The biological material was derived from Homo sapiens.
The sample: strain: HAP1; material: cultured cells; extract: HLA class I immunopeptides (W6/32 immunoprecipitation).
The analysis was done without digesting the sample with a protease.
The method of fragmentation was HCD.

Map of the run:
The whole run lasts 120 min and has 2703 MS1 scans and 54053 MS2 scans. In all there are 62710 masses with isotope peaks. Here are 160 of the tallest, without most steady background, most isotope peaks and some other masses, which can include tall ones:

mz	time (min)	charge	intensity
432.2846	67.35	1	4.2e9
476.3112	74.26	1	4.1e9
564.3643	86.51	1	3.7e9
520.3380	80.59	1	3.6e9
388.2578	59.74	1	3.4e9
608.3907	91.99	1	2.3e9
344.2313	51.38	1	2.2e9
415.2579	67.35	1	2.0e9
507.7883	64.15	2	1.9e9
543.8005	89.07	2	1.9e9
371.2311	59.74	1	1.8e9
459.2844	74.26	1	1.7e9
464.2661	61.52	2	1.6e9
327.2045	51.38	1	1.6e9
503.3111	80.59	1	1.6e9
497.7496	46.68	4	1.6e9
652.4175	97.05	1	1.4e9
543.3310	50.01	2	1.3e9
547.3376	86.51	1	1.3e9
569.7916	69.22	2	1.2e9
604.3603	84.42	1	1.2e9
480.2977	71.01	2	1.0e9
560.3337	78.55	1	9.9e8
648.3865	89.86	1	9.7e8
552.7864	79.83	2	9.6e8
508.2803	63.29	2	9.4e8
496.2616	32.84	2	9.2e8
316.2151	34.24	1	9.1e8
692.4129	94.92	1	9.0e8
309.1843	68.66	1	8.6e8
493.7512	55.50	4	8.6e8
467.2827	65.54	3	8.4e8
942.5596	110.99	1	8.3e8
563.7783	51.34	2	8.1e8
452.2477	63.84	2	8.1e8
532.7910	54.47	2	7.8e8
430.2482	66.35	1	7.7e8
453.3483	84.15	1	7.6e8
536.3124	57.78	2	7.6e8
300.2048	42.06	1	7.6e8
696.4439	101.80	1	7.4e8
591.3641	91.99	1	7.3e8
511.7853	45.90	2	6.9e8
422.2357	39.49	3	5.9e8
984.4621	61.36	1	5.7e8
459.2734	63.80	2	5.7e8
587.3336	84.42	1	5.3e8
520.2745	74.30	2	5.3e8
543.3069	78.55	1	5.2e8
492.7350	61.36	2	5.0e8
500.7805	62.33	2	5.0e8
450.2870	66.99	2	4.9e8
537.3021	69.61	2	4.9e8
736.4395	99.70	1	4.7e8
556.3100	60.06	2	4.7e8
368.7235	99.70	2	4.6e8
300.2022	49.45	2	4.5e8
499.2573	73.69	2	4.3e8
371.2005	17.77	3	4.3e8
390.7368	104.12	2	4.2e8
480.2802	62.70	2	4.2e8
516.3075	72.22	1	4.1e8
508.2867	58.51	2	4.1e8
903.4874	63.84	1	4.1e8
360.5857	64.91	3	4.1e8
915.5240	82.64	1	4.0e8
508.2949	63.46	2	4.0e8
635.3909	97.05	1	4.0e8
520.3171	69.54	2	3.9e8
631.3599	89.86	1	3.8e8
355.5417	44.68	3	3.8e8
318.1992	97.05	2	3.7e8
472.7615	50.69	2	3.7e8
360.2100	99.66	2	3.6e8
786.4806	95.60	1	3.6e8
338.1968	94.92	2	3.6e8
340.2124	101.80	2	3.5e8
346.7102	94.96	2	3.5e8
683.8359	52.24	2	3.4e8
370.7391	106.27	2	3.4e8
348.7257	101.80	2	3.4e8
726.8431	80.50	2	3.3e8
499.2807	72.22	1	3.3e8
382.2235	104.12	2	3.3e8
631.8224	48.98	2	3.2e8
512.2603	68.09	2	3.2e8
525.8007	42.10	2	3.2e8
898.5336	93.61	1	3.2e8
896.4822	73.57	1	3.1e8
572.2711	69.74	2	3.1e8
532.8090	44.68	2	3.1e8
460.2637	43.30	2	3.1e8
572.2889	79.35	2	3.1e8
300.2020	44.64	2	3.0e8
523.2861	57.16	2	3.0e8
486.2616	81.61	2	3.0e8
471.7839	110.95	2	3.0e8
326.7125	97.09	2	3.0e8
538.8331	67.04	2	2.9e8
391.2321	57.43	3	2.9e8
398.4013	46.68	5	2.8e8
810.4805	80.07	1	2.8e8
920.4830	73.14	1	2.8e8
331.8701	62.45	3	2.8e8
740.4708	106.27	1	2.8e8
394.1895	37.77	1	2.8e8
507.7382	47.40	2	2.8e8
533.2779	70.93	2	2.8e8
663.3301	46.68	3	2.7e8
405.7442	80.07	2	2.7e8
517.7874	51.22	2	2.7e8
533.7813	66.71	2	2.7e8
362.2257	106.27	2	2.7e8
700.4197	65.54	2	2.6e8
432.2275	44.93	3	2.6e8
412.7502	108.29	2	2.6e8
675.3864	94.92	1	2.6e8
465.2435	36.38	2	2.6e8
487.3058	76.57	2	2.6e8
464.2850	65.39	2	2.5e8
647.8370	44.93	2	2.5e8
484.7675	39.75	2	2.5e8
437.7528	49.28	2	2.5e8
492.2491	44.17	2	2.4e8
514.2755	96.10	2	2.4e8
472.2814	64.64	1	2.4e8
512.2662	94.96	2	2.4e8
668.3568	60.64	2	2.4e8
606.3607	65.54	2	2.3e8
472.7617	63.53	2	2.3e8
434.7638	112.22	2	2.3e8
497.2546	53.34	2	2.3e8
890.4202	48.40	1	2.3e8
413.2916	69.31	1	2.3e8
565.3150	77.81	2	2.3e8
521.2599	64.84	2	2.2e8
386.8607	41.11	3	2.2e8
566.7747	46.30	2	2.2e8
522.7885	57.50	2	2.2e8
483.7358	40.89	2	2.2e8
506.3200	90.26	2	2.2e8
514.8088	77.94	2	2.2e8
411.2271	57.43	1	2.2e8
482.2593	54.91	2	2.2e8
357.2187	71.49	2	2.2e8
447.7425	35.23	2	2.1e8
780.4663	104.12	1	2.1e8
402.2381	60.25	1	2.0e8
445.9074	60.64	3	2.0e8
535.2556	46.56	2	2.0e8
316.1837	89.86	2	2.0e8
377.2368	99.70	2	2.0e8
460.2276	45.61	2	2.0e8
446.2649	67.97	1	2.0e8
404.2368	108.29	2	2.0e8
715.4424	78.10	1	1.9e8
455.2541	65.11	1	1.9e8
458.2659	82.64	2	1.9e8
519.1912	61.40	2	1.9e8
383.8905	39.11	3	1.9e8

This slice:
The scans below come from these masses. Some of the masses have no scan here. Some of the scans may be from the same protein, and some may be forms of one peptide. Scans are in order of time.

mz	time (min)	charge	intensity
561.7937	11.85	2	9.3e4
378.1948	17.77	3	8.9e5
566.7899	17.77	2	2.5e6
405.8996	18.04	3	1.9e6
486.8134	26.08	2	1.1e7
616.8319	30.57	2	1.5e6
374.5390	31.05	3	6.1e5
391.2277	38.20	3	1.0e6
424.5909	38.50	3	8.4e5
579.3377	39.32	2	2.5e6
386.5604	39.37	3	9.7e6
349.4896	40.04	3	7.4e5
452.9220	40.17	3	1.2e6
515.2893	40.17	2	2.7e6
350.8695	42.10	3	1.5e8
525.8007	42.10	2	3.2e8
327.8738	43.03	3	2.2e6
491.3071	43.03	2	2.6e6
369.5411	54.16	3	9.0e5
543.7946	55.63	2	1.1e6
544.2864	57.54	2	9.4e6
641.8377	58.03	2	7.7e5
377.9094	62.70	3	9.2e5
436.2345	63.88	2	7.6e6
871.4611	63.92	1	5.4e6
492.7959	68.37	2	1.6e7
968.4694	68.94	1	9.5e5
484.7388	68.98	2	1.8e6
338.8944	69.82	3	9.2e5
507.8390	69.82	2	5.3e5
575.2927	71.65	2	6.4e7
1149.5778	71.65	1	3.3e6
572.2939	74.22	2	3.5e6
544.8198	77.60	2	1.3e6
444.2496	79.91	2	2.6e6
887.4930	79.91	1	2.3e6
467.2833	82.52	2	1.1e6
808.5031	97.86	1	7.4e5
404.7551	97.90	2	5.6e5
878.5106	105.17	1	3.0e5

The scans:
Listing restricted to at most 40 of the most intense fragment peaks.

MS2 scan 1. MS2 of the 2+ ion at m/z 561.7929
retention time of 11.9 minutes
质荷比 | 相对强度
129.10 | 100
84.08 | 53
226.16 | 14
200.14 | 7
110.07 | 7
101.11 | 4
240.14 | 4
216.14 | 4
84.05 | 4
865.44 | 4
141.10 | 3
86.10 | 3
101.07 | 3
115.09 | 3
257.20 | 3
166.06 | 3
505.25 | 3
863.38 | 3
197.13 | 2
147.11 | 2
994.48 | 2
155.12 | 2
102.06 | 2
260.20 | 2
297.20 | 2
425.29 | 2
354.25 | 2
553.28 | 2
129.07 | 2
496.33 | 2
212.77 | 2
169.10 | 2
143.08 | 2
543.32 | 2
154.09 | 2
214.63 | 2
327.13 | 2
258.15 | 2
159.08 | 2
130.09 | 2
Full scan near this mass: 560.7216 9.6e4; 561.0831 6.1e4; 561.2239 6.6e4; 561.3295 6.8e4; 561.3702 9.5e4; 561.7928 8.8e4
Peaks accounted for: 84.08 is K-17 immonium, 101.11 is a1, 240.14 is b2-18, 84.05 is E-18 immonium, 865.44 is y9, 86.10 is L/I immonium, 863.38 is b9, 994.48 is y10, 102.06 is E immonium, 260.20 is y2, 553.28 is precursor-17^2, 258.15 is b2
Suggested sequence: KEAEGSSSSKL
Reliability: 0.90
Protein: Mediator of RNA polymerase II transcription subunit 12 (MED12, Q93074)

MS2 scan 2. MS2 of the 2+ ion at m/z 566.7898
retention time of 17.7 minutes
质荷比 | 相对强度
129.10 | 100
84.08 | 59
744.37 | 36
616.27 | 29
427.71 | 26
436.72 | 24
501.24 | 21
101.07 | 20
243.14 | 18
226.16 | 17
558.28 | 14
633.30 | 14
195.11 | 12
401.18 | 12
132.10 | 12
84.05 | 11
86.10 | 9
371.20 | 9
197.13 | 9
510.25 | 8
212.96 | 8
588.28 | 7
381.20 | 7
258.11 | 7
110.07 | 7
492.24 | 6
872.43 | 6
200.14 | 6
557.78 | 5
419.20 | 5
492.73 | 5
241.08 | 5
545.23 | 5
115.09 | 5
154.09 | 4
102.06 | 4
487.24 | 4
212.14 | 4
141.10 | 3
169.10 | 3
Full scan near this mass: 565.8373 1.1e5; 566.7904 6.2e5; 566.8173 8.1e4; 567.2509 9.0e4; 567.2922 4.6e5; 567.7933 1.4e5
Peaks accounted for: 84.08 is K-17 immonium, 744.37 is b7, 616.27 is b6, 427.71 is b8-18^2, 436.72 is b8^2, 501.24 is b9^2, 101.07 is Q immonium, 243.14 is y2-18, 558.28 is precursor-17^2, 401.18 is b3, 132.10 is y1, 84.05 is E-18 immonium, 86.10 is L/I immonium, 371.20 is y3-18, 588.28 is a6, 258.11 is int QE, 492.24 is b9-18^2, 872.43 is b8, 200.14 is int AK, 557.78 is precursor-18^2, 492.73 is b9-17^2, 545.23 is b5, 102.06 is E immonium
Suggested sequence: REDGSAKQEL
Reliability: 0.99
Protein: PR domain zinc finger protein 2 (PRDM2, Q13029)

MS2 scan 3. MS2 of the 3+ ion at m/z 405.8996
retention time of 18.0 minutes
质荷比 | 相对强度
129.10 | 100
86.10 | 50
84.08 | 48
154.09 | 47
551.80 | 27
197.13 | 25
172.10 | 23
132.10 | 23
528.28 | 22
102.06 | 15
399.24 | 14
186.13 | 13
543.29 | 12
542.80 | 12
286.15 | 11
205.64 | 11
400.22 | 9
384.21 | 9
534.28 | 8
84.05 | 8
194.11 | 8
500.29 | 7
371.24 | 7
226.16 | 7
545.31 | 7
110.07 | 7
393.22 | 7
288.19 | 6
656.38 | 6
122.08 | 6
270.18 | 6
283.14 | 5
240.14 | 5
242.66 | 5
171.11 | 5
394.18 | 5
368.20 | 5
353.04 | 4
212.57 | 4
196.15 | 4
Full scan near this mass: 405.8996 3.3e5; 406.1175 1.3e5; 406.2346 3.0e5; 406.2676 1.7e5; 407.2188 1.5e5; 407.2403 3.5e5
Peaks accounted for: 86.10 is L/I immonium, 551.80 is y9^2, 132.10 is y1, 528.28 is int REEL, 102.06 is E immonium, 399.24 is b3, 543.29 is y9-17^2, 542.80 is b9^2, 400.22 is precursor-17^3, 384.21 is b6-18^2, 534.28 is b9-17^2, 84.05 is E-18 immonium, 500.29 is b4, 371.24 is a3, 393.22 is b6^2, 171.11 is y2-18, 368.20 is y9^3
Suggested sequence: LRETREELGL
Reliability: 0.85

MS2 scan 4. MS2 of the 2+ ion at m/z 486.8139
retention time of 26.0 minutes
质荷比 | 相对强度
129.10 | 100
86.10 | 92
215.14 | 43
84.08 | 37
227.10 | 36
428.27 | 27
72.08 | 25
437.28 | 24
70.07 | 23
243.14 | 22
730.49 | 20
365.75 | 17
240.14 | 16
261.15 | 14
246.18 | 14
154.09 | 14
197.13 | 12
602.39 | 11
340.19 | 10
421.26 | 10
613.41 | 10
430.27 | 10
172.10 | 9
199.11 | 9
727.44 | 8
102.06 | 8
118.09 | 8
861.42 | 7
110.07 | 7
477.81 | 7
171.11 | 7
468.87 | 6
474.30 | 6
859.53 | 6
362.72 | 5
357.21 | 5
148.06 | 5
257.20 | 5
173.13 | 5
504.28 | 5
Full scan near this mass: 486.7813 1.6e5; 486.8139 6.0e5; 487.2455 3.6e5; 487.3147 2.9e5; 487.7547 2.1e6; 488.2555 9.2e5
Peaks accounted for: 86.10 is L/I immonium, 215.14 is a2, 84.08 is K-17 immonium, 428.27 is b7^2, 72.08 is V immonium, 243.14 is b2, 730.49 is y6, 365.75 is y6^2, 246.18 is y2, 602.39 is y5, 421.26 is y7-18^2, 430.27 is y7^2, 727.44 is b6, 102.06 is E immonium, 118.09 is y1, 477.81 is precursor-18^2, 474.30 is y4, 859.53 is y7, 357.21 is y3-18, 257.20 is int KK
Suggested sequence: LEKKVEKV
Reliability: 0.99
Protein: Heat shock protein HSP 90-alpha (HSP90AA1, P07900)

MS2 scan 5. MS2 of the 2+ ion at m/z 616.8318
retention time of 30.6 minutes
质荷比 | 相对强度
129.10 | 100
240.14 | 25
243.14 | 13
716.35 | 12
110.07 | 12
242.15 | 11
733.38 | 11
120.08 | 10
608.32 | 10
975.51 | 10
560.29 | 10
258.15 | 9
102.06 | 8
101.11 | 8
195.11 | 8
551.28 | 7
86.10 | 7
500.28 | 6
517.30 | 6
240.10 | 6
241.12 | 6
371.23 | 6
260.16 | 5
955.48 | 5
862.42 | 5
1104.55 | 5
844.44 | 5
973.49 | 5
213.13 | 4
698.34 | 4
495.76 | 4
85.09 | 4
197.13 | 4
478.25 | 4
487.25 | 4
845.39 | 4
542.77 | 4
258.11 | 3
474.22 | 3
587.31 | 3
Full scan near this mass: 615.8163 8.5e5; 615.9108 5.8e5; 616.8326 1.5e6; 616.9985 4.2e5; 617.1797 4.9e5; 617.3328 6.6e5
Peaks accounted for: 240.14 is b2-18, 243.14 is y2-17, 716.35 is b6, 242.15 is y2-18, 733.38 is y6, 608.32 is precursor-17^2, 975.51 is y8, 258.15 is b2, 102.06 is E immonium, 101.11 is a1, 551.28 is b9^2, 86.10 is L/I immonium, 500.28 is b4, 517.30 is y4, 240.10 is int EQ-18, 241.12 is b2-17, 371.23 is b3, 260.16 is y2, 955.48 is b8-18, 862.42 is y7, 1104.55 is y9, 973.49 is b8, 698.34 is b6-18, 478.25 is b8-18^2, 487.25 is b8^2, 845.39 is y7-17, 542.77 is b9-17^2, 258.11 is int EQ, 474.22 is int ESEK, 587.31 is b5
Suggested sequence: KELESEKEQL
Reliability: 0.99
Protein: Girdin (CCDC88A, Q3V6T2)

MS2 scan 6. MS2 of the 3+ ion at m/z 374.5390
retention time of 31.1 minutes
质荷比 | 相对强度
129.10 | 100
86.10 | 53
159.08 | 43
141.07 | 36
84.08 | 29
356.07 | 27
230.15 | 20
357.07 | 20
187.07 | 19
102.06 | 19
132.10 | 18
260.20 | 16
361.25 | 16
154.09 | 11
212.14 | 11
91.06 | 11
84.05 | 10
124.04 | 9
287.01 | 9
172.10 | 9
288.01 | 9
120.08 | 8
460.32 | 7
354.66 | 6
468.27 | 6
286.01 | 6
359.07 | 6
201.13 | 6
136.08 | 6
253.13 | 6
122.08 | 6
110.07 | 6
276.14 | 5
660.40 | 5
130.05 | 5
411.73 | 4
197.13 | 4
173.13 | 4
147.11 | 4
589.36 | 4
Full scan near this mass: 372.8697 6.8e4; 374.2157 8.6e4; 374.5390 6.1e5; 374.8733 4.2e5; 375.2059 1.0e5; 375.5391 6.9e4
Peaks accounted for: 86.10 is L/I immonium, 159.08 is a2, 84.08 is K-17 immonium, 187.07 is b2, 102.06 is E immonium, 132.10 is y1, 260.20 is y2, 361.25 is y3, 84.05 is E-18 immonium, 460.32 is y4, 468.27 is y8^2, 660.40 is y6, 589.36 is y5
Suggested sequence: GEM[+15.9949]KAEVTKL
Reliability: 0.99
Protein: CDK5 regulatory subunit-associated protein 2 (CDK5RAP2, Q96SN8)

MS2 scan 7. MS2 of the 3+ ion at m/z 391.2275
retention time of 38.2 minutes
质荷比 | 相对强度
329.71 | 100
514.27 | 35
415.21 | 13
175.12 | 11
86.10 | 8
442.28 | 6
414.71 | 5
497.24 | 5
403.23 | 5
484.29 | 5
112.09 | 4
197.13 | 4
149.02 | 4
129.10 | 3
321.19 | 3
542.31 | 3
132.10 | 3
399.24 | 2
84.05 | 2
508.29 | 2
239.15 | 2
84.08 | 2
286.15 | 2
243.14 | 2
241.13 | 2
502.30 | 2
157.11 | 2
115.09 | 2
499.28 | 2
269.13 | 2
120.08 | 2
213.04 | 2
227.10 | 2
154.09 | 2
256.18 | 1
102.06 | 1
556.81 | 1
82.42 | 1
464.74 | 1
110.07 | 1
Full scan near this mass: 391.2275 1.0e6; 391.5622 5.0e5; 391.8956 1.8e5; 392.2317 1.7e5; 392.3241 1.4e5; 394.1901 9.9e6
Peaks accounted for: 329.71 is y5^2, 514.27 is b4, 175.12 is y1, 86.10 is L/I immonium, 497.24 is b4-17, 403.23 is y3, 484.29 is int IDVR, 112.09 is R-17 immonium, 321.19 is y5-17^2, 542.31 is y4-17, 399.24 is b3, 84.05 is E-18 immonium, 508.29 is y8^2, 286.15 is b2, 243.14 is int EI, 157.11 is y1-18, 499.28 is b8^2, 269.13 is b2-17, 256.18 is int VR, 102.06 is E immonium
Suggested sequence: REIDVRIDR
Reliability: 0.60
Not ruled out: REIDVRLDR, 0.40
The sequence fits with Ile and with Leu.
Protein: Heterogeneous nuclear ribonucleoprotein M (HNRNPM, P52272) (or a close relative)

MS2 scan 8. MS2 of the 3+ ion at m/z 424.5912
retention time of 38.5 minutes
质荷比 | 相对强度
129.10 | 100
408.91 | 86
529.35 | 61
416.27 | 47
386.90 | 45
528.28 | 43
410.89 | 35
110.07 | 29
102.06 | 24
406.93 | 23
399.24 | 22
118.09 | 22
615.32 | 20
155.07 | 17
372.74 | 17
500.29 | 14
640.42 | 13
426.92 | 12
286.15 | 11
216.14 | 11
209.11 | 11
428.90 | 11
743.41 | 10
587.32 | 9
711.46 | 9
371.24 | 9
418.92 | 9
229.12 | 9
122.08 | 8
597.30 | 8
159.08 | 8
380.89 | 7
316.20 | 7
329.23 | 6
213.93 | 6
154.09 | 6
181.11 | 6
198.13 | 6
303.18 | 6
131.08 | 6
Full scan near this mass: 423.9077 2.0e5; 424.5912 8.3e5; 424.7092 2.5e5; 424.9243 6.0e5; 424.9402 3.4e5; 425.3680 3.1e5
Peaks accounted for: 529.35 is y4, 416.27 is y3, 528.28 is b4, 102.06 is E immonium, 399.24 is b3, 615.32 is b5, 372.74 is y6^2, 500.29 is a4, 640.42 is y5-17, 286.15 is b2, 743.41 is b6, 587.32 is a5, 371.24 is a3, 418.92 is precursor-17^3, 597.30 is b5-18, 329.23 is y5^2
Suggested sequence: RELESKLQRL
Reliability: 0.99
Protein: Nephrocystin-3 (NPHP3, Q7Z494)

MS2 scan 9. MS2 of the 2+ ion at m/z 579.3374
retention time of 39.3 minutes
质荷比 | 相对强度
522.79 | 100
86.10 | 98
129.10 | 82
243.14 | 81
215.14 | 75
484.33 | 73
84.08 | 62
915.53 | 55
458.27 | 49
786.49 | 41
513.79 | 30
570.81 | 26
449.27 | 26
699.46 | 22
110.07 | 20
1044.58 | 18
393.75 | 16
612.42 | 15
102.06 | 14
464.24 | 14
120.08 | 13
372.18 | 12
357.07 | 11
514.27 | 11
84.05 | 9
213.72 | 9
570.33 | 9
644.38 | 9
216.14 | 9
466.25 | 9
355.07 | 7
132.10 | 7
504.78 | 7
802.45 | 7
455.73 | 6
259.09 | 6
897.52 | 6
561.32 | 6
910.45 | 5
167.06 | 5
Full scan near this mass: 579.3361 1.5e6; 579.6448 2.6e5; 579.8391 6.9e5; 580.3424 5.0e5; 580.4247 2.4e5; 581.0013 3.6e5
Peaks accounted for: 522.79 is y9^2, 86.10 is L/I immonium, 243.14 is b2, 215.14 is a2, 484.33 is y4, 84.08 is K-17 immonium, 915.53 is y8, 458.27 is y8^2, 786.49 is y7, 513.79 is b9^2, 449.27 is y8-18^2, 699.46 is y6, 1044.58 is y9, 393.75 is y7^2, 612.42 is y5, 102.06 is E immonium, 372.18 is b3, 84.05 is E-18 immonium, 570.33 is precursor-18^2, 216.14 is int SK, 132.10 is y1, 504.78 is b9-18^2, 259.09 is int EE, 897.52 is y8-18
Suggested sequence: IEESSKPVRL
Reliability: 0.99
Protein: General transcription factor IIF subunit 2 (GTF2F2, P13984)

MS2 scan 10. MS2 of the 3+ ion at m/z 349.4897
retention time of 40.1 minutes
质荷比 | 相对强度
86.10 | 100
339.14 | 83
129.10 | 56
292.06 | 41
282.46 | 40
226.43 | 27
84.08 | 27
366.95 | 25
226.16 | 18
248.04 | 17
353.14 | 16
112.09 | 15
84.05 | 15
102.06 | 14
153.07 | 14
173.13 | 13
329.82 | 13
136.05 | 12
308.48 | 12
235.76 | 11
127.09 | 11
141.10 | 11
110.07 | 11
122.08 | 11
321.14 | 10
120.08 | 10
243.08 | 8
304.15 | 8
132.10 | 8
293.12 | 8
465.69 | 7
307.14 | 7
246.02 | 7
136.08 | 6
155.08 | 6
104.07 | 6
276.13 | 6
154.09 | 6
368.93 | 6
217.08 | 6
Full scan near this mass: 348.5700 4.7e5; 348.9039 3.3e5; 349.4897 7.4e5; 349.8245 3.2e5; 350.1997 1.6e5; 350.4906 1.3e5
Peaks accounted for: no assignments
Suggested sequence: none found

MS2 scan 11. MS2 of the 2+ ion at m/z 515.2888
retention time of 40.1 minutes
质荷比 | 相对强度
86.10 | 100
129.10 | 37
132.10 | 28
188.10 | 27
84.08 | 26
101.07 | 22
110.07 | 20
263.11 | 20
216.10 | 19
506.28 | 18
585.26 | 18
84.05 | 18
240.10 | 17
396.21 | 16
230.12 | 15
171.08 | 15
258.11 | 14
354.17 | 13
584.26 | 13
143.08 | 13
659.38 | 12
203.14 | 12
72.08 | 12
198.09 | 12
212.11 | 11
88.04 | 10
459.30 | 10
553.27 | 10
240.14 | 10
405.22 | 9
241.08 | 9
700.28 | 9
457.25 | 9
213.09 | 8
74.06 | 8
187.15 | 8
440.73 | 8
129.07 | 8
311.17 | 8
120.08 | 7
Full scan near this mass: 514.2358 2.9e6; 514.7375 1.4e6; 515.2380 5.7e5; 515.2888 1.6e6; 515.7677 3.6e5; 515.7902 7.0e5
Peaks accounted for: 86.10 is L/I immonium, 132.10 is y1, 84.08 is K-17 immonium, 101.07 is a1, 506.28 is precursor-18^2, 84.05 is E-18 immonium, 240.10 is b2-18, 230.12 is a2, 258.11 is b2, 354.17 is b3-17, 659.38 is y6, 203.14 is y2, 459.30 is y4, 553.27 is b5-18, 405.22 is b7-18^2, 241.08 is b2-17, 457.25 is int AEKQ, 440.73 is b8-18^2
Suggested sequence: QEIAEKQAL
Reliability: 0.99
Protein: Outer kinetochore KNL1 complex subunit KNL1 (KNL1, Q8NG31)

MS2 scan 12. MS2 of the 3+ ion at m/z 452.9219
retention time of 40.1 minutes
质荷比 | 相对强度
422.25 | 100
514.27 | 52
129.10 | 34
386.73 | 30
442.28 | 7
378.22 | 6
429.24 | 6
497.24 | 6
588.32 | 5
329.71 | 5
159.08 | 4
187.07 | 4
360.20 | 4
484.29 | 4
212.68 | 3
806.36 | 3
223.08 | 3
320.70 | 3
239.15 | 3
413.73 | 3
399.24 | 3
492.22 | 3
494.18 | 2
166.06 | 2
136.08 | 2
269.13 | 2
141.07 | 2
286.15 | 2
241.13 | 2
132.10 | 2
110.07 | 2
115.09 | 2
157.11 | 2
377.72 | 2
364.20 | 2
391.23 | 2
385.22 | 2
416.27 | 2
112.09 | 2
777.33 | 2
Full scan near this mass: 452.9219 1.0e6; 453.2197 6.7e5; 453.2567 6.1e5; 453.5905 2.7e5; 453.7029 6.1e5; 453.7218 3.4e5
Peaks accounted for: 422.25 is y7^2, 514.27 is b4, 497.24 is b4-17, 588.32 is y5, 187.07 is y2-17, 360.20 is y3, 484.29 is int IDVR, 413.73 is y7-17^2, 399.24 is b3, 269.13 is b2-17, 286.15 is b2, 364.20 is y6-17^2, 385.22 is b6^2, 112.09 is R-17 immonium
Suggested sequence: REIDVRIDRNA
Reliability: 0.60
Not ruled out: REIDVRLDRNA, 0.40
The sequence fits with Ile and with Leu.
Protein: Heterogeneous nuclear ribonucleoprotein M (HNRNPM, P52272) (or a close relative)

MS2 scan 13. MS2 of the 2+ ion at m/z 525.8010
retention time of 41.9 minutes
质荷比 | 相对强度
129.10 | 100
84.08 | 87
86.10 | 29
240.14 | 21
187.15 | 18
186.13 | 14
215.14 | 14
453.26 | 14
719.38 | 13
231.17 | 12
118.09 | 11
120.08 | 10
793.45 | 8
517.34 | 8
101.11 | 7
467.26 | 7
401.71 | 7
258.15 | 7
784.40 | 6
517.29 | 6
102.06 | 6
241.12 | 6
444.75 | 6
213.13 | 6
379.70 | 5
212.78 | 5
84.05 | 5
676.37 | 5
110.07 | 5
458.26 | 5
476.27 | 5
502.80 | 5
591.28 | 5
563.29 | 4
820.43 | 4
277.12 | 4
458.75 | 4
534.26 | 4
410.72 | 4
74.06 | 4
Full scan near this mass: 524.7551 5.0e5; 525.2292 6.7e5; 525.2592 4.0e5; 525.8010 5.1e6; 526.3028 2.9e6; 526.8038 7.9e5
Peaks accounted for: 84.08 is K-17 immonium, 86.10 is L/I immonium, 240.14 is b2-18, 719.38 is b6, 231.17 is y2, 118.09 is y1, 120.08 is F immonium, 793.45 is y7, 517.34 is y5, 101.11 is a1, 467.26 is b8^2, 401.71 is b7-18^2, 258.15 is b2, 517.29 is precursor-17^2, 102.06 is E immonium, 241.12 is b2-17, 84.05 is E-18 immonium, 458.26 is b8-18^2, 591.28 is b5, 563.29 is a5, 820.43 is b7, 458.75 is b8-17^2, 534.26 is b4, 410.72 is b7^2, 74.06 is T immonium
Suggested sequence: KEFEGKTLV
Reliability: 0.99
Protein: Heat shock protein HSP 90-alpha (HSP90AA1, P07900) (or a close relative)

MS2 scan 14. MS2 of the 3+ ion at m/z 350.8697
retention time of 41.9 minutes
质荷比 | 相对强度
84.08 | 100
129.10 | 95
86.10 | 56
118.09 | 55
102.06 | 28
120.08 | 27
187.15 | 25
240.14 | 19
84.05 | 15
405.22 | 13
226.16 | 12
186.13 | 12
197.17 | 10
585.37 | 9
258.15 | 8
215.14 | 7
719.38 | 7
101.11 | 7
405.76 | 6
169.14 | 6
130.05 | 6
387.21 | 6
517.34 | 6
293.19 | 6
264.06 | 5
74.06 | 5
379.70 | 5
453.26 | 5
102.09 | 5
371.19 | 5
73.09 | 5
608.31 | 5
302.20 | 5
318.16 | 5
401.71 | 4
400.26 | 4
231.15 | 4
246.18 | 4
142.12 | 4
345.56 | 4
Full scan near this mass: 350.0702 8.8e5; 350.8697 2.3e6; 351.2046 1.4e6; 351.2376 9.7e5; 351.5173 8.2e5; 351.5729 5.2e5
Same neutral mass as scan 13, at another charge and at about the same time. Recurring here: that scan's b2, b6, y1 and y5.
Peaks accounted for: 84.08 is K-17 immonium, 86.10 is L/I immonium, 118.09 is y1, 102.06 is E immonium, 120.08 is F immonium, 240.14 is b2-18, 84.05 is E-18 immonium, 405.22 is b3, 258.15 is b2, 719.38 is b6, 101.11 is a1, 387.21 is b3-18, 517.34 is y5, 74.06 is T immonium, 401.71 is b7-18^2, 400.26 is int GKTL
Suggested sequence: KEFEGKTLV
Reliability: 0.99
Protein: Heat shock protein HSP 90-alpha (HSP90AA1, P07900) (or a close relative)

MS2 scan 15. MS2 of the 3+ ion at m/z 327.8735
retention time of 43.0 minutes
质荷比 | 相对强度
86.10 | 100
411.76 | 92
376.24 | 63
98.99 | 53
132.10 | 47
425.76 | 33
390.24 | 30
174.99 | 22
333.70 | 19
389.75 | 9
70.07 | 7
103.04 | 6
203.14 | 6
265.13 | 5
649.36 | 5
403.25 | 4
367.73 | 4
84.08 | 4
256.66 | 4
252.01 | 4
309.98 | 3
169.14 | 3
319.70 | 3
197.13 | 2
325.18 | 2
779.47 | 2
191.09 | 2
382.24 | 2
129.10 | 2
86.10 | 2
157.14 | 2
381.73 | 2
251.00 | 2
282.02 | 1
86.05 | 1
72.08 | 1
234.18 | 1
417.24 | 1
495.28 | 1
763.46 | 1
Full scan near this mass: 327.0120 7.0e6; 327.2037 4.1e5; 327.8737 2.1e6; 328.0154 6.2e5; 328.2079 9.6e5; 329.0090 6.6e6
Peaks accounted for: 86.10 is L/I immonium, 132.10 is y1, 425.76 is b8^2, 390.24 is b7^2, 333.70 is b6^2, 70.07 is P immonium, 203.14 is y2, 649.36 is b6-17, 256.66 is b4^2, 325.18 is b6-17^2, 779.47 is b7, 381.73 is b7-17^2, 417.24 is b8-17^2, 495.28 is b4-17
Suggested sequence: RAQRPGLAL
Reliability: 0.99
Protein: Intraflagellar transport protein 172 homolog (IFT172, Q9UG01)

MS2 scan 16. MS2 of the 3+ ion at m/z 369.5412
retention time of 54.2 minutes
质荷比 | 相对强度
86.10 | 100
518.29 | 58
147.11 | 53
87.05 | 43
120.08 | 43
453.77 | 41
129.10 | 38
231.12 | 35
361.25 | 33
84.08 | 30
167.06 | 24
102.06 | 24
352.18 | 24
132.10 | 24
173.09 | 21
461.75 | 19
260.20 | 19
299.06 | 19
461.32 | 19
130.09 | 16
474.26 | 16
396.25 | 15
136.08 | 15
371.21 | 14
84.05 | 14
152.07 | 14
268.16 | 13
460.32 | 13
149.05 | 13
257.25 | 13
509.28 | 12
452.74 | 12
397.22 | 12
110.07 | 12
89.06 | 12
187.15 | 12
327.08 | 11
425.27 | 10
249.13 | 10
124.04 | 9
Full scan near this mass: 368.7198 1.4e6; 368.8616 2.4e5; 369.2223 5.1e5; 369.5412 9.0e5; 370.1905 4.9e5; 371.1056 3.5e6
Peaks accounted for: 86.10 is L/I immonium, 518.29 is y8^2, 453.77 is y7^2, 102.06 is E immonium, 132.10 is y1, 173.09 is a2, 396.25 is y6^2, 136.08 is Y immonium, 371.21 is b6^2, 84.05 is E-18 immonium, 509.28 is y8-18^2, 452.74 is b7^2
Suggested sequence: AEDRLRYAL
Reliability: 0.99
Protein: Malonyl-CoA decarboxylase, mitochondrial (MLYCD, O95822)

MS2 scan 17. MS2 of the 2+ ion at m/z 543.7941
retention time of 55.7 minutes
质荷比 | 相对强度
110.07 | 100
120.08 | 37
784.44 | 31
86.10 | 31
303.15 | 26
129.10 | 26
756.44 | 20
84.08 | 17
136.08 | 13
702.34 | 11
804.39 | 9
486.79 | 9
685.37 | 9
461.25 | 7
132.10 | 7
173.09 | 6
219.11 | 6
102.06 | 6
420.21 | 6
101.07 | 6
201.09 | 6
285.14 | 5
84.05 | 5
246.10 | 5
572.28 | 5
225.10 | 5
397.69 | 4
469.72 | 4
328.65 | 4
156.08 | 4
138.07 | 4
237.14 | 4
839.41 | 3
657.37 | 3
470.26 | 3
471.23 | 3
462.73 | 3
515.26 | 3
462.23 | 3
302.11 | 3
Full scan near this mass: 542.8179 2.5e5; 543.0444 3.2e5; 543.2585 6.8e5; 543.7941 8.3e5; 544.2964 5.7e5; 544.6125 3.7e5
Peaks accounted for: 110.07 is H immonium, 120.08 is F immonium, 784.44 is b7, 86.10 is L/I immonium, 303.15 is y2, 756.44 is a7, 685.37 is b6, 461.25 is b8^2, 173.09 is int EA-28, 102.06 is E immonium, 101.07 is Q immonium, 201.09 is int EA, 285.14 is y2-18, 84.05 is E-18 immonium, 572.28 is b5, 237.14 is int VH, 657.37 is a6
Suggested sequence: REAQSLVHF
Reliability: 0.80
Protein: Puratrophin-1 (PLEKHG4, Q58EX7), if the peptide is right

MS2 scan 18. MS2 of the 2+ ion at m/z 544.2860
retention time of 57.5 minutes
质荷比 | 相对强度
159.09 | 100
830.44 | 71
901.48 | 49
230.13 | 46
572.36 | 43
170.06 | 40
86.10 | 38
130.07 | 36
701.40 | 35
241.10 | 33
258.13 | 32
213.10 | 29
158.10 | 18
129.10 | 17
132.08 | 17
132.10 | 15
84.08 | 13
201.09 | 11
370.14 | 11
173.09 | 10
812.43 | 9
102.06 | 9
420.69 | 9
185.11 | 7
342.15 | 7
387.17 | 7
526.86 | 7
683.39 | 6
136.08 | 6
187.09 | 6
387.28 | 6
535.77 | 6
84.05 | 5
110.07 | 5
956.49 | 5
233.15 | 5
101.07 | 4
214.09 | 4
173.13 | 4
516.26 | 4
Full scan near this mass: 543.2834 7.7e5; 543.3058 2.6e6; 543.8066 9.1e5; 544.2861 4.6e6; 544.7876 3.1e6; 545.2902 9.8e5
Peaks accounted for: 159.09 is W immonium, 830.44 is y7, 901.48 is y8, 230.13 is a2, 572.36 is y5, 86.10 is L/I immonium, 701.40 is y6, 258.13 is b2, 132.10 is y1, 201.09 is int AE, 173.09 is int AE-28, 812.43 is y7-18, 102.06 is E immonium, 420.69 is b7-17^2, 387.17 is b3, 683.39 is y6-18, 387.28 is y3, 535.77 is precursor-17^2, 84.05 is E-18 immonium, 101.07 is Q immonium
Suggested sequence: WAEEGQRVL
Reliability: 0.99
Protein: Puratrophin-1 (PLEKHG4, Q58EX7)

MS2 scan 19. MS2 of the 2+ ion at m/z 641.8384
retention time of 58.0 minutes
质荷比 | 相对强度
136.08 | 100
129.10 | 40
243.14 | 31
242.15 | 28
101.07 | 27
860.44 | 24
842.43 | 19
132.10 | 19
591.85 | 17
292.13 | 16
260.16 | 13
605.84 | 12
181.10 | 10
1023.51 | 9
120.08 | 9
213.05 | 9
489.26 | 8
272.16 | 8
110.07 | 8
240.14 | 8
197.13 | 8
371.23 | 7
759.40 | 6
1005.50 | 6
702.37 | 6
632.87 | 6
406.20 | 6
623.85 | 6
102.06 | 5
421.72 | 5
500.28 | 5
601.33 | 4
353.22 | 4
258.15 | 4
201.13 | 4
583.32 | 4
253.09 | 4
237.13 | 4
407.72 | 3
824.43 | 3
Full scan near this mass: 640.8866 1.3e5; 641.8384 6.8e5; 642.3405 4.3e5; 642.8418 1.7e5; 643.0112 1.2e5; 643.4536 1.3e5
Peaks accounted for: 136.08 is Y immonium, 243.14 is y2-17, 242.15 is y2-18, 101.07 is Q immonium, 860.44 is b8, 842.43 is b8-18, 132.10 is y1, 292.13 is int YQ, 260.16 is y2, 1023.51 is b9, 240.14 is b2-18, 371.23 is b3, 759.40 is b7, 1005.50 is b9-18, 702.37 is b6, 406.20 is y3-17, 102.06 is E immonium, 421.72 is b8-18^2, 500.28 is b4, 601.33 is b5, 353.22 is b3-18, 258.15 is b2, 583.32 is b5-18
Suggested sequence: KEIETTGTYQL
Reliability: 0.99
Protein: Nitric oxide synthase, inducible (NOS2, P35228)

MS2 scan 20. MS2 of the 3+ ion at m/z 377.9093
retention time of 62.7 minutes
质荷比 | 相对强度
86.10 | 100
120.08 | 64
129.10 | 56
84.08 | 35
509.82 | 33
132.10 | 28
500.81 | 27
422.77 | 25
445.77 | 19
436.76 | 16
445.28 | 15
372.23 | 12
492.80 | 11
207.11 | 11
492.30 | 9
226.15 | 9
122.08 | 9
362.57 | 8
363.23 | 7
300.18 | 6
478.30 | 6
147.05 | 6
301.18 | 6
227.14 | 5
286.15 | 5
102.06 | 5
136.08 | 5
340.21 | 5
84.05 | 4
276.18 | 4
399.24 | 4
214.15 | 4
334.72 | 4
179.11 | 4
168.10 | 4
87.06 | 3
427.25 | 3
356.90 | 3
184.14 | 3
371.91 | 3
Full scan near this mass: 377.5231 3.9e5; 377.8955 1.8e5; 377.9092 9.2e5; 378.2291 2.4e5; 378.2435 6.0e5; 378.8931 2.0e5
Peaks accounted for: 86.10 is L/I immonium, 120.08 is F immonium, 84.08 is K-17 immonium, 132.10 is y1, 500.81 is b8^2, 436.76 is b7^2, 372.23 is precursor-17^3, 492.80 is b8-17^2+i, 492.30 is b8-17^2, 363.23 is b6^2, 286.15 is b2, 102.06 is E immonium, 84.05 is E-18 immonium, 399.24 is b3, 334.72 is b5^2, 371.91 is precursor-18^3
Suggested sequence: REILRGFKL
Reliability: 0.99
Protein: Retinal rod rhodopsin-sensitive cGMP 3',5'-cyclic phosphodiesterase subunit delta (PDE6D, O43924)

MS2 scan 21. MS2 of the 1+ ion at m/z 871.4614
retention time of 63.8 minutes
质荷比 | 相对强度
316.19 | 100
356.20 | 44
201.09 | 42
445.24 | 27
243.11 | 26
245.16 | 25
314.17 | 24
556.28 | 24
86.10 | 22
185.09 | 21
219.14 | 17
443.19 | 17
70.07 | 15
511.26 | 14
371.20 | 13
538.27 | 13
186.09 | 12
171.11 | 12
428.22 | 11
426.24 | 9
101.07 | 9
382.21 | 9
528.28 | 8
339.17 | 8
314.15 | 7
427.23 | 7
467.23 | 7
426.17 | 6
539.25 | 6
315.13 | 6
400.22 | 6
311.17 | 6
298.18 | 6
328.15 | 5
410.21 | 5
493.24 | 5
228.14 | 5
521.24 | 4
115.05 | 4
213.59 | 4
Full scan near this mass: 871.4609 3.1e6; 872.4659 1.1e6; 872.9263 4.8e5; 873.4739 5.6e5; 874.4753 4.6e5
Peaks accounted for: 316.19 is y3, 356.20 is int LGGQ, 201.09 is b2, 243.11 is int GGQ, 314.17 is b3, 556.28 is b6, 86.10 is L/I immonium, 185.09 is int PS, 219.14 is y2, 70.07 is P immonium, 371.20 is b4, 538.27 is b6-18, 186.09 is int GQ, 171.11 is int LG, 428.22 is b5, 426.24 is y4-18, 101.07 is Q immonium, 528.28 is a6, 539.25 is b6-17, 400.22 is a5, 298.18 is y3-18, 410.21 is b5-18, 228.14 is int LGG, 115.05 is int GG
Suggested sequence: AELGGQPSL
Reliability: 0.98
Protein: Puratrophin-1 (PLEKHG4, Q58EX7)

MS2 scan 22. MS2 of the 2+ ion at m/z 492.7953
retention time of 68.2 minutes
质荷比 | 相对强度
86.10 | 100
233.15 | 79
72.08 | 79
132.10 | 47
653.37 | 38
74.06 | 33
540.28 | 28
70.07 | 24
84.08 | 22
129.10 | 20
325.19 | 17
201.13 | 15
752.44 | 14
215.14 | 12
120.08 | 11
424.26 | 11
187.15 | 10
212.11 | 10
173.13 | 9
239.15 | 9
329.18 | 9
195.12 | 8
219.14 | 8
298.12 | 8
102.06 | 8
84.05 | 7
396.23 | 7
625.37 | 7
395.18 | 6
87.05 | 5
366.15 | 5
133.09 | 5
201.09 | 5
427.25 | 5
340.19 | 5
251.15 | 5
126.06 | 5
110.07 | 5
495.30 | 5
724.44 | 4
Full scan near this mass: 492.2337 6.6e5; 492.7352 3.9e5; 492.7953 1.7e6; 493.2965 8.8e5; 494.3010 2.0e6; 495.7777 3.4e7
Peaks accounted for: 86.10 is L/I immonium, 233.15 is y2, 72.08 is V immonium, 132.10 is y1, 653.37 is b6, 74.06 is T immonium, 540.28 is b5, 70.07 is P immonium, 84.08 is K-17 immonium, 325.19 is int PNI, 201.13 is int VT, 752.44 is b7, 215.14 is y2-18, 424.26 is int PNIV, 212.11 is int PN, 173.13 is int VT-28, 329.18 is b3, 102.06 is E immonium, 84.05 is E-18 immonium, 396.23 is int APNI, 625.37 is a6, 201.09 is int EA, 427.25 is b8^2, 724.44 is a7
Suggested sequence: KEAPNIVTL
Reliability: 0.99
Protein: Protein GREB1 (GREB1, Q4ZG55)

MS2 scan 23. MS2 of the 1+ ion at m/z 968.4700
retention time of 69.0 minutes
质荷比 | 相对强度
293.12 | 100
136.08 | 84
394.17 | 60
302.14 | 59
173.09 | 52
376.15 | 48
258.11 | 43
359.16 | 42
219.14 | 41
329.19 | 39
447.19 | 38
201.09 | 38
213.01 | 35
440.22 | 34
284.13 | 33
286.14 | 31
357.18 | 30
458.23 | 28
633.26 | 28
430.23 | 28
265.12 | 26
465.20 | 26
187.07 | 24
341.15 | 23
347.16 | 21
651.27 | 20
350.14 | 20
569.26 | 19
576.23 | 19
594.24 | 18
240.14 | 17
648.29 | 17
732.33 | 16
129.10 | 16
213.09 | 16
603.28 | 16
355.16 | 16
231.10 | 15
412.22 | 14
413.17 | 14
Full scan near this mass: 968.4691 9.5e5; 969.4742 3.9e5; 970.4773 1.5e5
Peaks accounted for: 293.12 is b2, 136.08 is Y immonium, 394.17 is b3, 302.14 is int ETA, 258.11 is int AEG, 359.16 is int TAEG, 219.14 is y2, 447.19 is b4-18, 284.13 is int ETA-18, 286.14 is int EGV, 357.18 is int AEGV, 633.26 is b6-18, 265.12 is a2, 465.20 is b4, 651.27 is b6, 576.23 is b5-18, 594.24 is b5, 732.33 is b7-18
Suggested sequence: YETAEGVSL
Reliability: 0.99
Protein: Transcription factor RFX3 (RFX3, P48380) (or a close relative)

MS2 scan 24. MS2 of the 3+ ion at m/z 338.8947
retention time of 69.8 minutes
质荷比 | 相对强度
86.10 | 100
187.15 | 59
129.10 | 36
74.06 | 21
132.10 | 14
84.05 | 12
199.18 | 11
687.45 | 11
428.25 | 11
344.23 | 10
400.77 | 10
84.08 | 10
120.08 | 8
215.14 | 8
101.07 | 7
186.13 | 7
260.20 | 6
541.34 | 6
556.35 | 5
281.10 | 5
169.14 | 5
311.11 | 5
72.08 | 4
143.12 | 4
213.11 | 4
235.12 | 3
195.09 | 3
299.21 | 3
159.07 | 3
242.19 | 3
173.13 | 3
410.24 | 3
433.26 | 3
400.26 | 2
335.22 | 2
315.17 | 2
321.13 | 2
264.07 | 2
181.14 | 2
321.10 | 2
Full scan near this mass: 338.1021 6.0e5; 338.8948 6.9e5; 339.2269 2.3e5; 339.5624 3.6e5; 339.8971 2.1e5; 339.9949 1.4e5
Peaks accounted for: 86.10 is L/I immonium, 187.15 is y3^2, 74.06 is a1, 132.10 is y1, 84.05 is E-18 immonium, 687.45 is y6, 428.25 is int LGKE, 344.23 is y6^2, 400.77 is y7^2, 84.08 is K-17 immonium, 215.14 is b2, 186.13 is int GK, 260.20 is y2, 299.21 is int LGK, 242.19 is y2-18, 335.22 is y6-18^2, 315.17 is int GKE
Suggested sequence: TLLGKEIKI
Reliability: 0.98
Protein: Serine/threonine-protein kinase ULK1 (ULK1, O75385)

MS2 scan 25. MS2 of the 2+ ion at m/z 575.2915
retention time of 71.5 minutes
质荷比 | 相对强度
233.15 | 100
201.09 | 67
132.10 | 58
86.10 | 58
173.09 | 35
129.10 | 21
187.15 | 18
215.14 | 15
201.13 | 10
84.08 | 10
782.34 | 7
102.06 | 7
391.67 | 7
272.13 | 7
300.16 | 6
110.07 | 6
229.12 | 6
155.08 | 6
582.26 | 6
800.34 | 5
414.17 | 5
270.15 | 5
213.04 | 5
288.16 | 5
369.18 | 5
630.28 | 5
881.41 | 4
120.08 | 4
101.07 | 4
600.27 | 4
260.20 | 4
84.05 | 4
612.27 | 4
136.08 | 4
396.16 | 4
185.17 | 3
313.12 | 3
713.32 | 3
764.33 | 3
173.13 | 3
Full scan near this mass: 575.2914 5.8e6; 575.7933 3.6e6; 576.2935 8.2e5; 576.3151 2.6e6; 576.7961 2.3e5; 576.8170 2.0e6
Peaks accounted for: 233.15 is y2, 201.09 is b2, 132.10 is y1, 86.10 is L/I immonium, 173.09 is a2, 215.14 is y2-18, 201.13 is int VT, 102.06 is E immonium, 272.13 is int VGD, 300.16 is b3, 229.12 is int EV, 800.34 is b9-18, 270.15 is int TSV-18, 288.16 is int TSV, 630.28 is b7, 84.05 is E-18 immonium, 612.27 is b7-18, 713.32 is b8-18, 173.13 is int VT-28
Suggested sequence: AEVGDGTTSVTL
Reliability: 0.90
Protein: T-complex protein 1 subunit eta (CCT7, Q99832)

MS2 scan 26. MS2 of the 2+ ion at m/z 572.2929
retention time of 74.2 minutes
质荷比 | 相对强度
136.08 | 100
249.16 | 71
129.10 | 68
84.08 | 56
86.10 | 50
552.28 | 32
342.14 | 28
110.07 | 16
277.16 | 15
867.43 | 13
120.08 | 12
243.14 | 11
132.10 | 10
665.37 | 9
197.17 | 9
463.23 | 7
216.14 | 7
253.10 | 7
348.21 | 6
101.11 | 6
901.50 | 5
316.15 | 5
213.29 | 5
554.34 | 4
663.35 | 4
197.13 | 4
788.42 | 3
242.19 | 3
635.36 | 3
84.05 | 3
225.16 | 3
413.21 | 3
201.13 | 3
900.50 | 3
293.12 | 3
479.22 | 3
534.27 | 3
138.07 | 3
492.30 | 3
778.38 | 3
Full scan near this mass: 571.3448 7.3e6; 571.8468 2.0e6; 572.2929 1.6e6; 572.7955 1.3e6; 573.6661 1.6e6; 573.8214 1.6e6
Peaks accounted for: 136.08 is Y immonium, 249.16 is a2, 86.10 is L/I immonium, 552.28 is y5, 342.14 is y3, 110.07 is H immonium, 277.16 is b2, 867.43 is y8, 665.37 is y6, 463.23 is int PLHD, 253.10 is int HD, 348.21 is int PLH, 316.15 is int LSD, 413.21 is int SDIP, 201.13 is int LS, 479.22 is b4, 534.27 is y5-18
Suggested sequence: YLSDIPLHDA
Reliability: 0.90
Protein: Guanylate cyclase soluble subunit beta-1 (GUCY1B1, Q02153)

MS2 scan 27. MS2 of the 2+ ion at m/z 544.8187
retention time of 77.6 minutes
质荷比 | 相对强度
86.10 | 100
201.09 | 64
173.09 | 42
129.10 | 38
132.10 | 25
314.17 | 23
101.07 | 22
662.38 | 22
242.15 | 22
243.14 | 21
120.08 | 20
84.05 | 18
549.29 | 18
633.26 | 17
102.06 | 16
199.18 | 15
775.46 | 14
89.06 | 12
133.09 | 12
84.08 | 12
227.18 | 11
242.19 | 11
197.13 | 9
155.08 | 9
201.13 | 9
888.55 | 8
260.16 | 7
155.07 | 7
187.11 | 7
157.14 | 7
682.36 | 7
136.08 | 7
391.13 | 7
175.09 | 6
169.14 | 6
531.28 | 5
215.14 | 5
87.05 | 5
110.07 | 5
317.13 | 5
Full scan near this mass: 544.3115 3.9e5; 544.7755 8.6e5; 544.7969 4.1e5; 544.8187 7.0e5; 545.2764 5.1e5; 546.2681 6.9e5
Peaks accounted for: 86.10 is L/I immonium, 201.09 is b2, 173.09 is a2, 132.10 is y1, 314.17 is b3, 662.38 is y6, 243.14 is int EL, 84.05 is E-18 immonium, 549.29 is y5, 102.06 is E immonium, 199.18 is int LL-28, 775.46 is y7, 84.08 is K-17 immonium, 227.18 is int LL, 242.19 is int LK, 888.55 is y8, 531.28 is y5-18, 215.14 is int EL-28
Suggested sequence: AELLLKSSDL
Reliability: 0.99
Protein: Mediator of RNA polymerase II transcription subunit 12 (MED12, Q93074)

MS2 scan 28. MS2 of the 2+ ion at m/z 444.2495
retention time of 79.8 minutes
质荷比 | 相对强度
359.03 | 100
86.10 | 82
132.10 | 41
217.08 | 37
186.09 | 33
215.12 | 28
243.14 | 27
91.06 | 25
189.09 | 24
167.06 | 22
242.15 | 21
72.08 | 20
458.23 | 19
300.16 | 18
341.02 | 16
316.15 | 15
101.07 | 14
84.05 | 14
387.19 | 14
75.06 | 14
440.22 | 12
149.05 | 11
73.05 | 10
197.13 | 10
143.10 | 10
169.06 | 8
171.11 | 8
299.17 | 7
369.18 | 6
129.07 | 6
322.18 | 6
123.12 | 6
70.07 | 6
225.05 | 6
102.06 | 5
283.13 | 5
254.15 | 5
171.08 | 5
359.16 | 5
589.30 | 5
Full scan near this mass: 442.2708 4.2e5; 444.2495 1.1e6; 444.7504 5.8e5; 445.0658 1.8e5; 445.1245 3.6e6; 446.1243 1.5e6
Peaks accounted for: 86.10 is L/I immonium, 132.10 is y1, 217.08 is b2, 186.09 is int GQ, 243.14 is y2-17, 189.09 is a2, 242.15 is y2-18, 72.08 is V immonium, 458.23 is b5, 300.16 is y3-17, 316.15 is b3, 101.07 is Q immonium, 84.05 is E-18 immonium, 387.19 is b4, 440.22 is b5-18, 171.11 is int VA, 299.17 is y3-18, 369.18 is b4-18, 102.06 is E immonium
Suggested sequence: SEVAAIGQL
Reliability: 0.99
Protein: F-box/LRR-repeat protein 18 (FBXL18, Q96ME1)

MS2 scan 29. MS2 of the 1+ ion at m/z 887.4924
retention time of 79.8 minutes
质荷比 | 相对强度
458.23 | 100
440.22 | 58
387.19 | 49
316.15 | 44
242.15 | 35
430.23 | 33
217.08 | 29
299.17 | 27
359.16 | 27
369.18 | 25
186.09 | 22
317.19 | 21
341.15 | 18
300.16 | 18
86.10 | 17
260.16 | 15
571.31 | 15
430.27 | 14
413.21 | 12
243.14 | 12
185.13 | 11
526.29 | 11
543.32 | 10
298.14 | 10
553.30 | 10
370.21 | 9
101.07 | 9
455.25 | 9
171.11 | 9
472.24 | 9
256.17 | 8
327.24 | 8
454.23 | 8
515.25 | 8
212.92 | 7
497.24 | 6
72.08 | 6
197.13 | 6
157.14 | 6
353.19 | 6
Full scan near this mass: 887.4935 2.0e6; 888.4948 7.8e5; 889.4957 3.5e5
The same neutral mass as scan 28, in a different charge state and at about the same time. The peaks in common include that scan's b2, b3, b4 and b5.
Peaks accounted for: 458.23 is b5, 440.22 is b5-18, 387.19 is b4, 316.15 is b3, 242.15 is y2-18, 430.23 is a5, 217.08 is b2, 299.17 is y3-18, 369.18 is b4-18, 186.09 is int GQ, 317.19 is y3, 300.16 is int EVA, 86.10 is L/I immonium, 260.16 is y2, 571.31 is b6, 430.27 is y4, 185.13 is int AI, 543.32 is a6, 553.30 is b6-18, 370.21 is int AIGQ, 101.07 is Q immonium, 171.11 is int VA, 256.17 is int AAI, 72.08 is V immonium, 157.14 is int AI-28
Suggested sequence: SEVAAIGQL
Reliability: 0.99
Protein: F-box/LRR-repeat protein 18 (FBXL18, Q96ME1)

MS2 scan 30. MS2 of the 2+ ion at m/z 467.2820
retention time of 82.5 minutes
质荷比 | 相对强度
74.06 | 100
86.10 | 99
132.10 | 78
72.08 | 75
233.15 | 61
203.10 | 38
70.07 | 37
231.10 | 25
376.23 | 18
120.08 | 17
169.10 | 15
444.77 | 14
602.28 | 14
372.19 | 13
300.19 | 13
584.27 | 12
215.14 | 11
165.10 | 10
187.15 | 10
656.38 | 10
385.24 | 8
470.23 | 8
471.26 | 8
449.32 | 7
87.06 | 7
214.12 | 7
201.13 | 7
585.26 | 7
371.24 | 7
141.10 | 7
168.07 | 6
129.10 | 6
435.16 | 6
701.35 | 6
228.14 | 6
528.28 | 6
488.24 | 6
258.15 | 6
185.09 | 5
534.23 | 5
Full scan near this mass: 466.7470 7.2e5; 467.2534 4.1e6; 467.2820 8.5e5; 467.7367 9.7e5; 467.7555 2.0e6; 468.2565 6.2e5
Peaks accounted for: no assignments
Suggested sequence: no reliable match

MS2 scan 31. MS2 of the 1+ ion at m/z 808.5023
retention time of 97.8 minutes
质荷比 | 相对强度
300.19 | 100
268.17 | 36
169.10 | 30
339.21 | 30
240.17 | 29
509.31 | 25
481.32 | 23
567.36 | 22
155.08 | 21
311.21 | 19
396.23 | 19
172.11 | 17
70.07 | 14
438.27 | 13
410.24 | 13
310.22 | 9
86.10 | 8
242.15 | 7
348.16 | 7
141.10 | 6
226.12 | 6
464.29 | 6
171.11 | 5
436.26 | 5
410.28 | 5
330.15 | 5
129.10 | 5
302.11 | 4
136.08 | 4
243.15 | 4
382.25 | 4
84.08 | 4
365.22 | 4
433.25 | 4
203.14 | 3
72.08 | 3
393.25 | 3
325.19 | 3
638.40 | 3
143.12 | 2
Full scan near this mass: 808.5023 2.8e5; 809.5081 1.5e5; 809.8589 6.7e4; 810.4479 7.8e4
Peaks accounted for: 300.19 is y3, 268.17 is int VAP, 169.10 is int AP, 339.21 is b4, 509.31 is b6, 481.32 is a6, 567.36 is y6, 155.08 is int PG, 311.21 is a4, 396.23 is b5, 70.07 is P immonium, 86.10 is L/I immonium, 242.15 is b3, 141.10 is int AP-28, 226.12 is int APG, 171.11 is b2, 436.26 is int PGIPA, 365.22 is int PGIP, 203.14 is y2, 72.08 is V immonium, 325.19 is int VAPG, 638.40 is y7, 143.12 is a2
Suggested sequence: AVAPGIPAL
Reliability: 0.98
Protein: Protein FAM118A (FAM118A, Q9NWS6)

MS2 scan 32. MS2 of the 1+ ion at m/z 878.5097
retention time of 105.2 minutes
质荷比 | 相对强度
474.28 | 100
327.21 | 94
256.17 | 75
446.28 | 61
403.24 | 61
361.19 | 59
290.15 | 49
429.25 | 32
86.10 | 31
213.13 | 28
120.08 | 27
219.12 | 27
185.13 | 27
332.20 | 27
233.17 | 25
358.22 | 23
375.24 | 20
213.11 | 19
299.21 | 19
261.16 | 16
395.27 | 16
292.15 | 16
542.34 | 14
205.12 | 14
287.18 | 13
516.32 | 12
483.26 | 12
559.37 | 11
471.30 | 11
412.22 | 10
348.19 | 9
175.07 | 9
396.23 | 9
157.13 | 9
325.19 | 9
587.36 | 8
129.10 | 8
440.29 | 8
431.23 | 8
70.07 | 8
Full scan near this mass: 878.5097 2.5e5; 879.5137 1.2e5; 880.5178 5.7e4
Peaks accounted for: 474.28 is b5, 327.21 is b4, 256.17 is b3, 446.28 is a5, 403.24 is int LAAF, 290.15 is int AAF, 86.10 is L/I immonium, 120.08 is F immonium, 185.13 is b2, 332.20 is int AFI, 299.21 is a4, 292.15 is y3, 205.12 is y2, 559.37 is a6, 348.19 is int FIS, 157.13 is a2, 587.36 is b6
Suggested sequence: ALAAFISSV
Reliability: 0.99
Protein: NAD(P) transhydrogenase, mitochondrial (NNT, Q13423)

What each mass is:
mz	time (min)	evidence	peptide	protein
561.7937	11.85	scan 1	KEAEGSSSSKL	MED12
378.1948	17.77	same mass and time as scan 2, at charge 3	REDGSAKQEL	PRDM2
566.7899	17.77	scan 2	REDGSAKQEL	PRDM2
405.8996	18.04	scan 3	LRETREELGL	-
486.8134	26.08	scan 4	LEKKVEKV	HSP90AA1
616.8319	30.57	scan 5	KELESEKEQL	CCDC88A
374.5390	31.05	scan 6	GEM[+15.9949]KAEVTKL	CDK5RAP2
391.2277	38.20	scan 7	REIDVRIDR (I or L uncertain)	HNRNPM (or a close relative)
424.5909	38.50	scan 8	RELESKLQRL	NPHP3
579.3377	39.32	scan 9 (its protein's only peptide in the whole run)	IEESSKPVRL	GTF2F2 (rests on one peptide)
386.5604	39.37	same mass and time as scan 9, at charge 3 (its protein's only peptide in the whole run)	IEESSKPVRL	GTF2F2 (rests on one peptide)
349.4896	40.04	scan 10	unlabelled	-
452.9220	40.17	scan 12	REIDVRIDRNA (I or L uncertain)	HNRNPM (or a close relative)
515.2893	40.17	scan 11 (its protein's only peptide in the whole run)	QEIAEKQAL	KNL1 (rests on one peptide)
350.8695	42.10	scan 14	KEFEGKTLV	HSP90AA1 (or a close relative)
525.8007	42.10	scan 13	KEFEGKTLV	HSP90AA1 (or a close relative)
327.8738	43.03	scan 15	RAQRPGLAL	IFT172
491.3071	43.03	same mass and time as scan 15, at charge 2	RAQRPGLAL	IFT172
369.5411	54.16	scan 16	AEDRLRYAL	MLYCD
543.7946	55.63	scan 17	REAQSLVHF (uncertain)	PLEKHG4, if the peptide is right
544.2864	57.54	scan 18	WAEEGQRVL	PLEKHG4
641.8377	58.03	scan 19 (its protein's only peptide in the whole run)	KEIETTGTYQL	NOS2 (rests on one peptide)
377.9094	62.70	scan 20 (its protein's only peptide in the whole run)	REILRGFKL	PDE6D (rests on one peptide)
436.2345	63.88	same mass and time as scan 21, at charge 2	AELGGQPSL	PLEKHG4
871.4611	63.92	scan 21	AELGGQPSL	PLEKHG4
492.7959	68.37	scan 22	KEAPNIVTL	GREB1
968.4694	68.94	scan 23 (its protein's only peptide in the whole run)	YETAEGVSL	RFX3 (or a close relative) (rests on one peptide)
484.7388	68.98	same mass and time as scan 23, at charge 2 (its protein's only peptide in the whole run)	YETAEGVSL	RFX3 (or a close relative) (rests on one peptide)
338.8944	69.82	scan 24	TLLGKEIKI	ULK1
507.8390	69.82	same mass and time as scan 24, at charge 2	TLLGKEIKI	ULK1
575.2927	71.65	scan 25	AEVGDGTTSVTL	CCT7
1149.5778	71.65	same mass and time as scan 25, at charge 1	AEVGDGTTSVTL	CCT7
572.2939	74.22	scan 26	YLSDIPLHDA	GUCY1B1
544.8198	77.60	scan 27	AELLLKSSDL	MED12
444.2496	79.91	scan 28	SEVAAIGQL	FBXL18
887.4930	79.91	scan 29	SEVAAIGQL	FBXL18
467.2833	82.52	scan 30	unlabelled	-
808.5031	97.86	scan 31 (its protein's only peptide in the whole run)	AVAPGIPAL	FAM118A (rests on one peptide)
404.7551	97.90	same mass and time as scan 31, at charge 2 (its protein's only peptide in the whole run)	AVAPGIPAL	FAM118A (rests on one peptide)
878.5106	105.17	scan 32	ALAAFISSV	NNT

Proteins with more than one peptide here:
- Scans 1 and 27: 2 peptides of Mediator of RNA polymerase II transcription subunit 12 (MED12, Q93074). These scans cover residues 647-657 and 905-914 of its 2177 residues.
- Scans 4, 13 and 14: 2 peptides of Heat shock protein HSP 90-alpha (HSP90AA1, P07900). These scans cover residues 534-542 and 579-586 of its 732 residues. 1 of the peptides could also come from a close relative.
- Scans 7 and 12: 2 peptides of Heterogeneous nuclear ribonucleoprotein M (HNRNPM, P52272). These scans cover residues 720-730 of its 730 residues. Each could also come from a close relative.
- Scans 18 and 21: 2 peptides of Puratrophin-1 (PLEKHG4, Q58EX7). These scans cover residues 568-576 and 1143-1151 of its 1191 residues. Scan 17 may belong here too.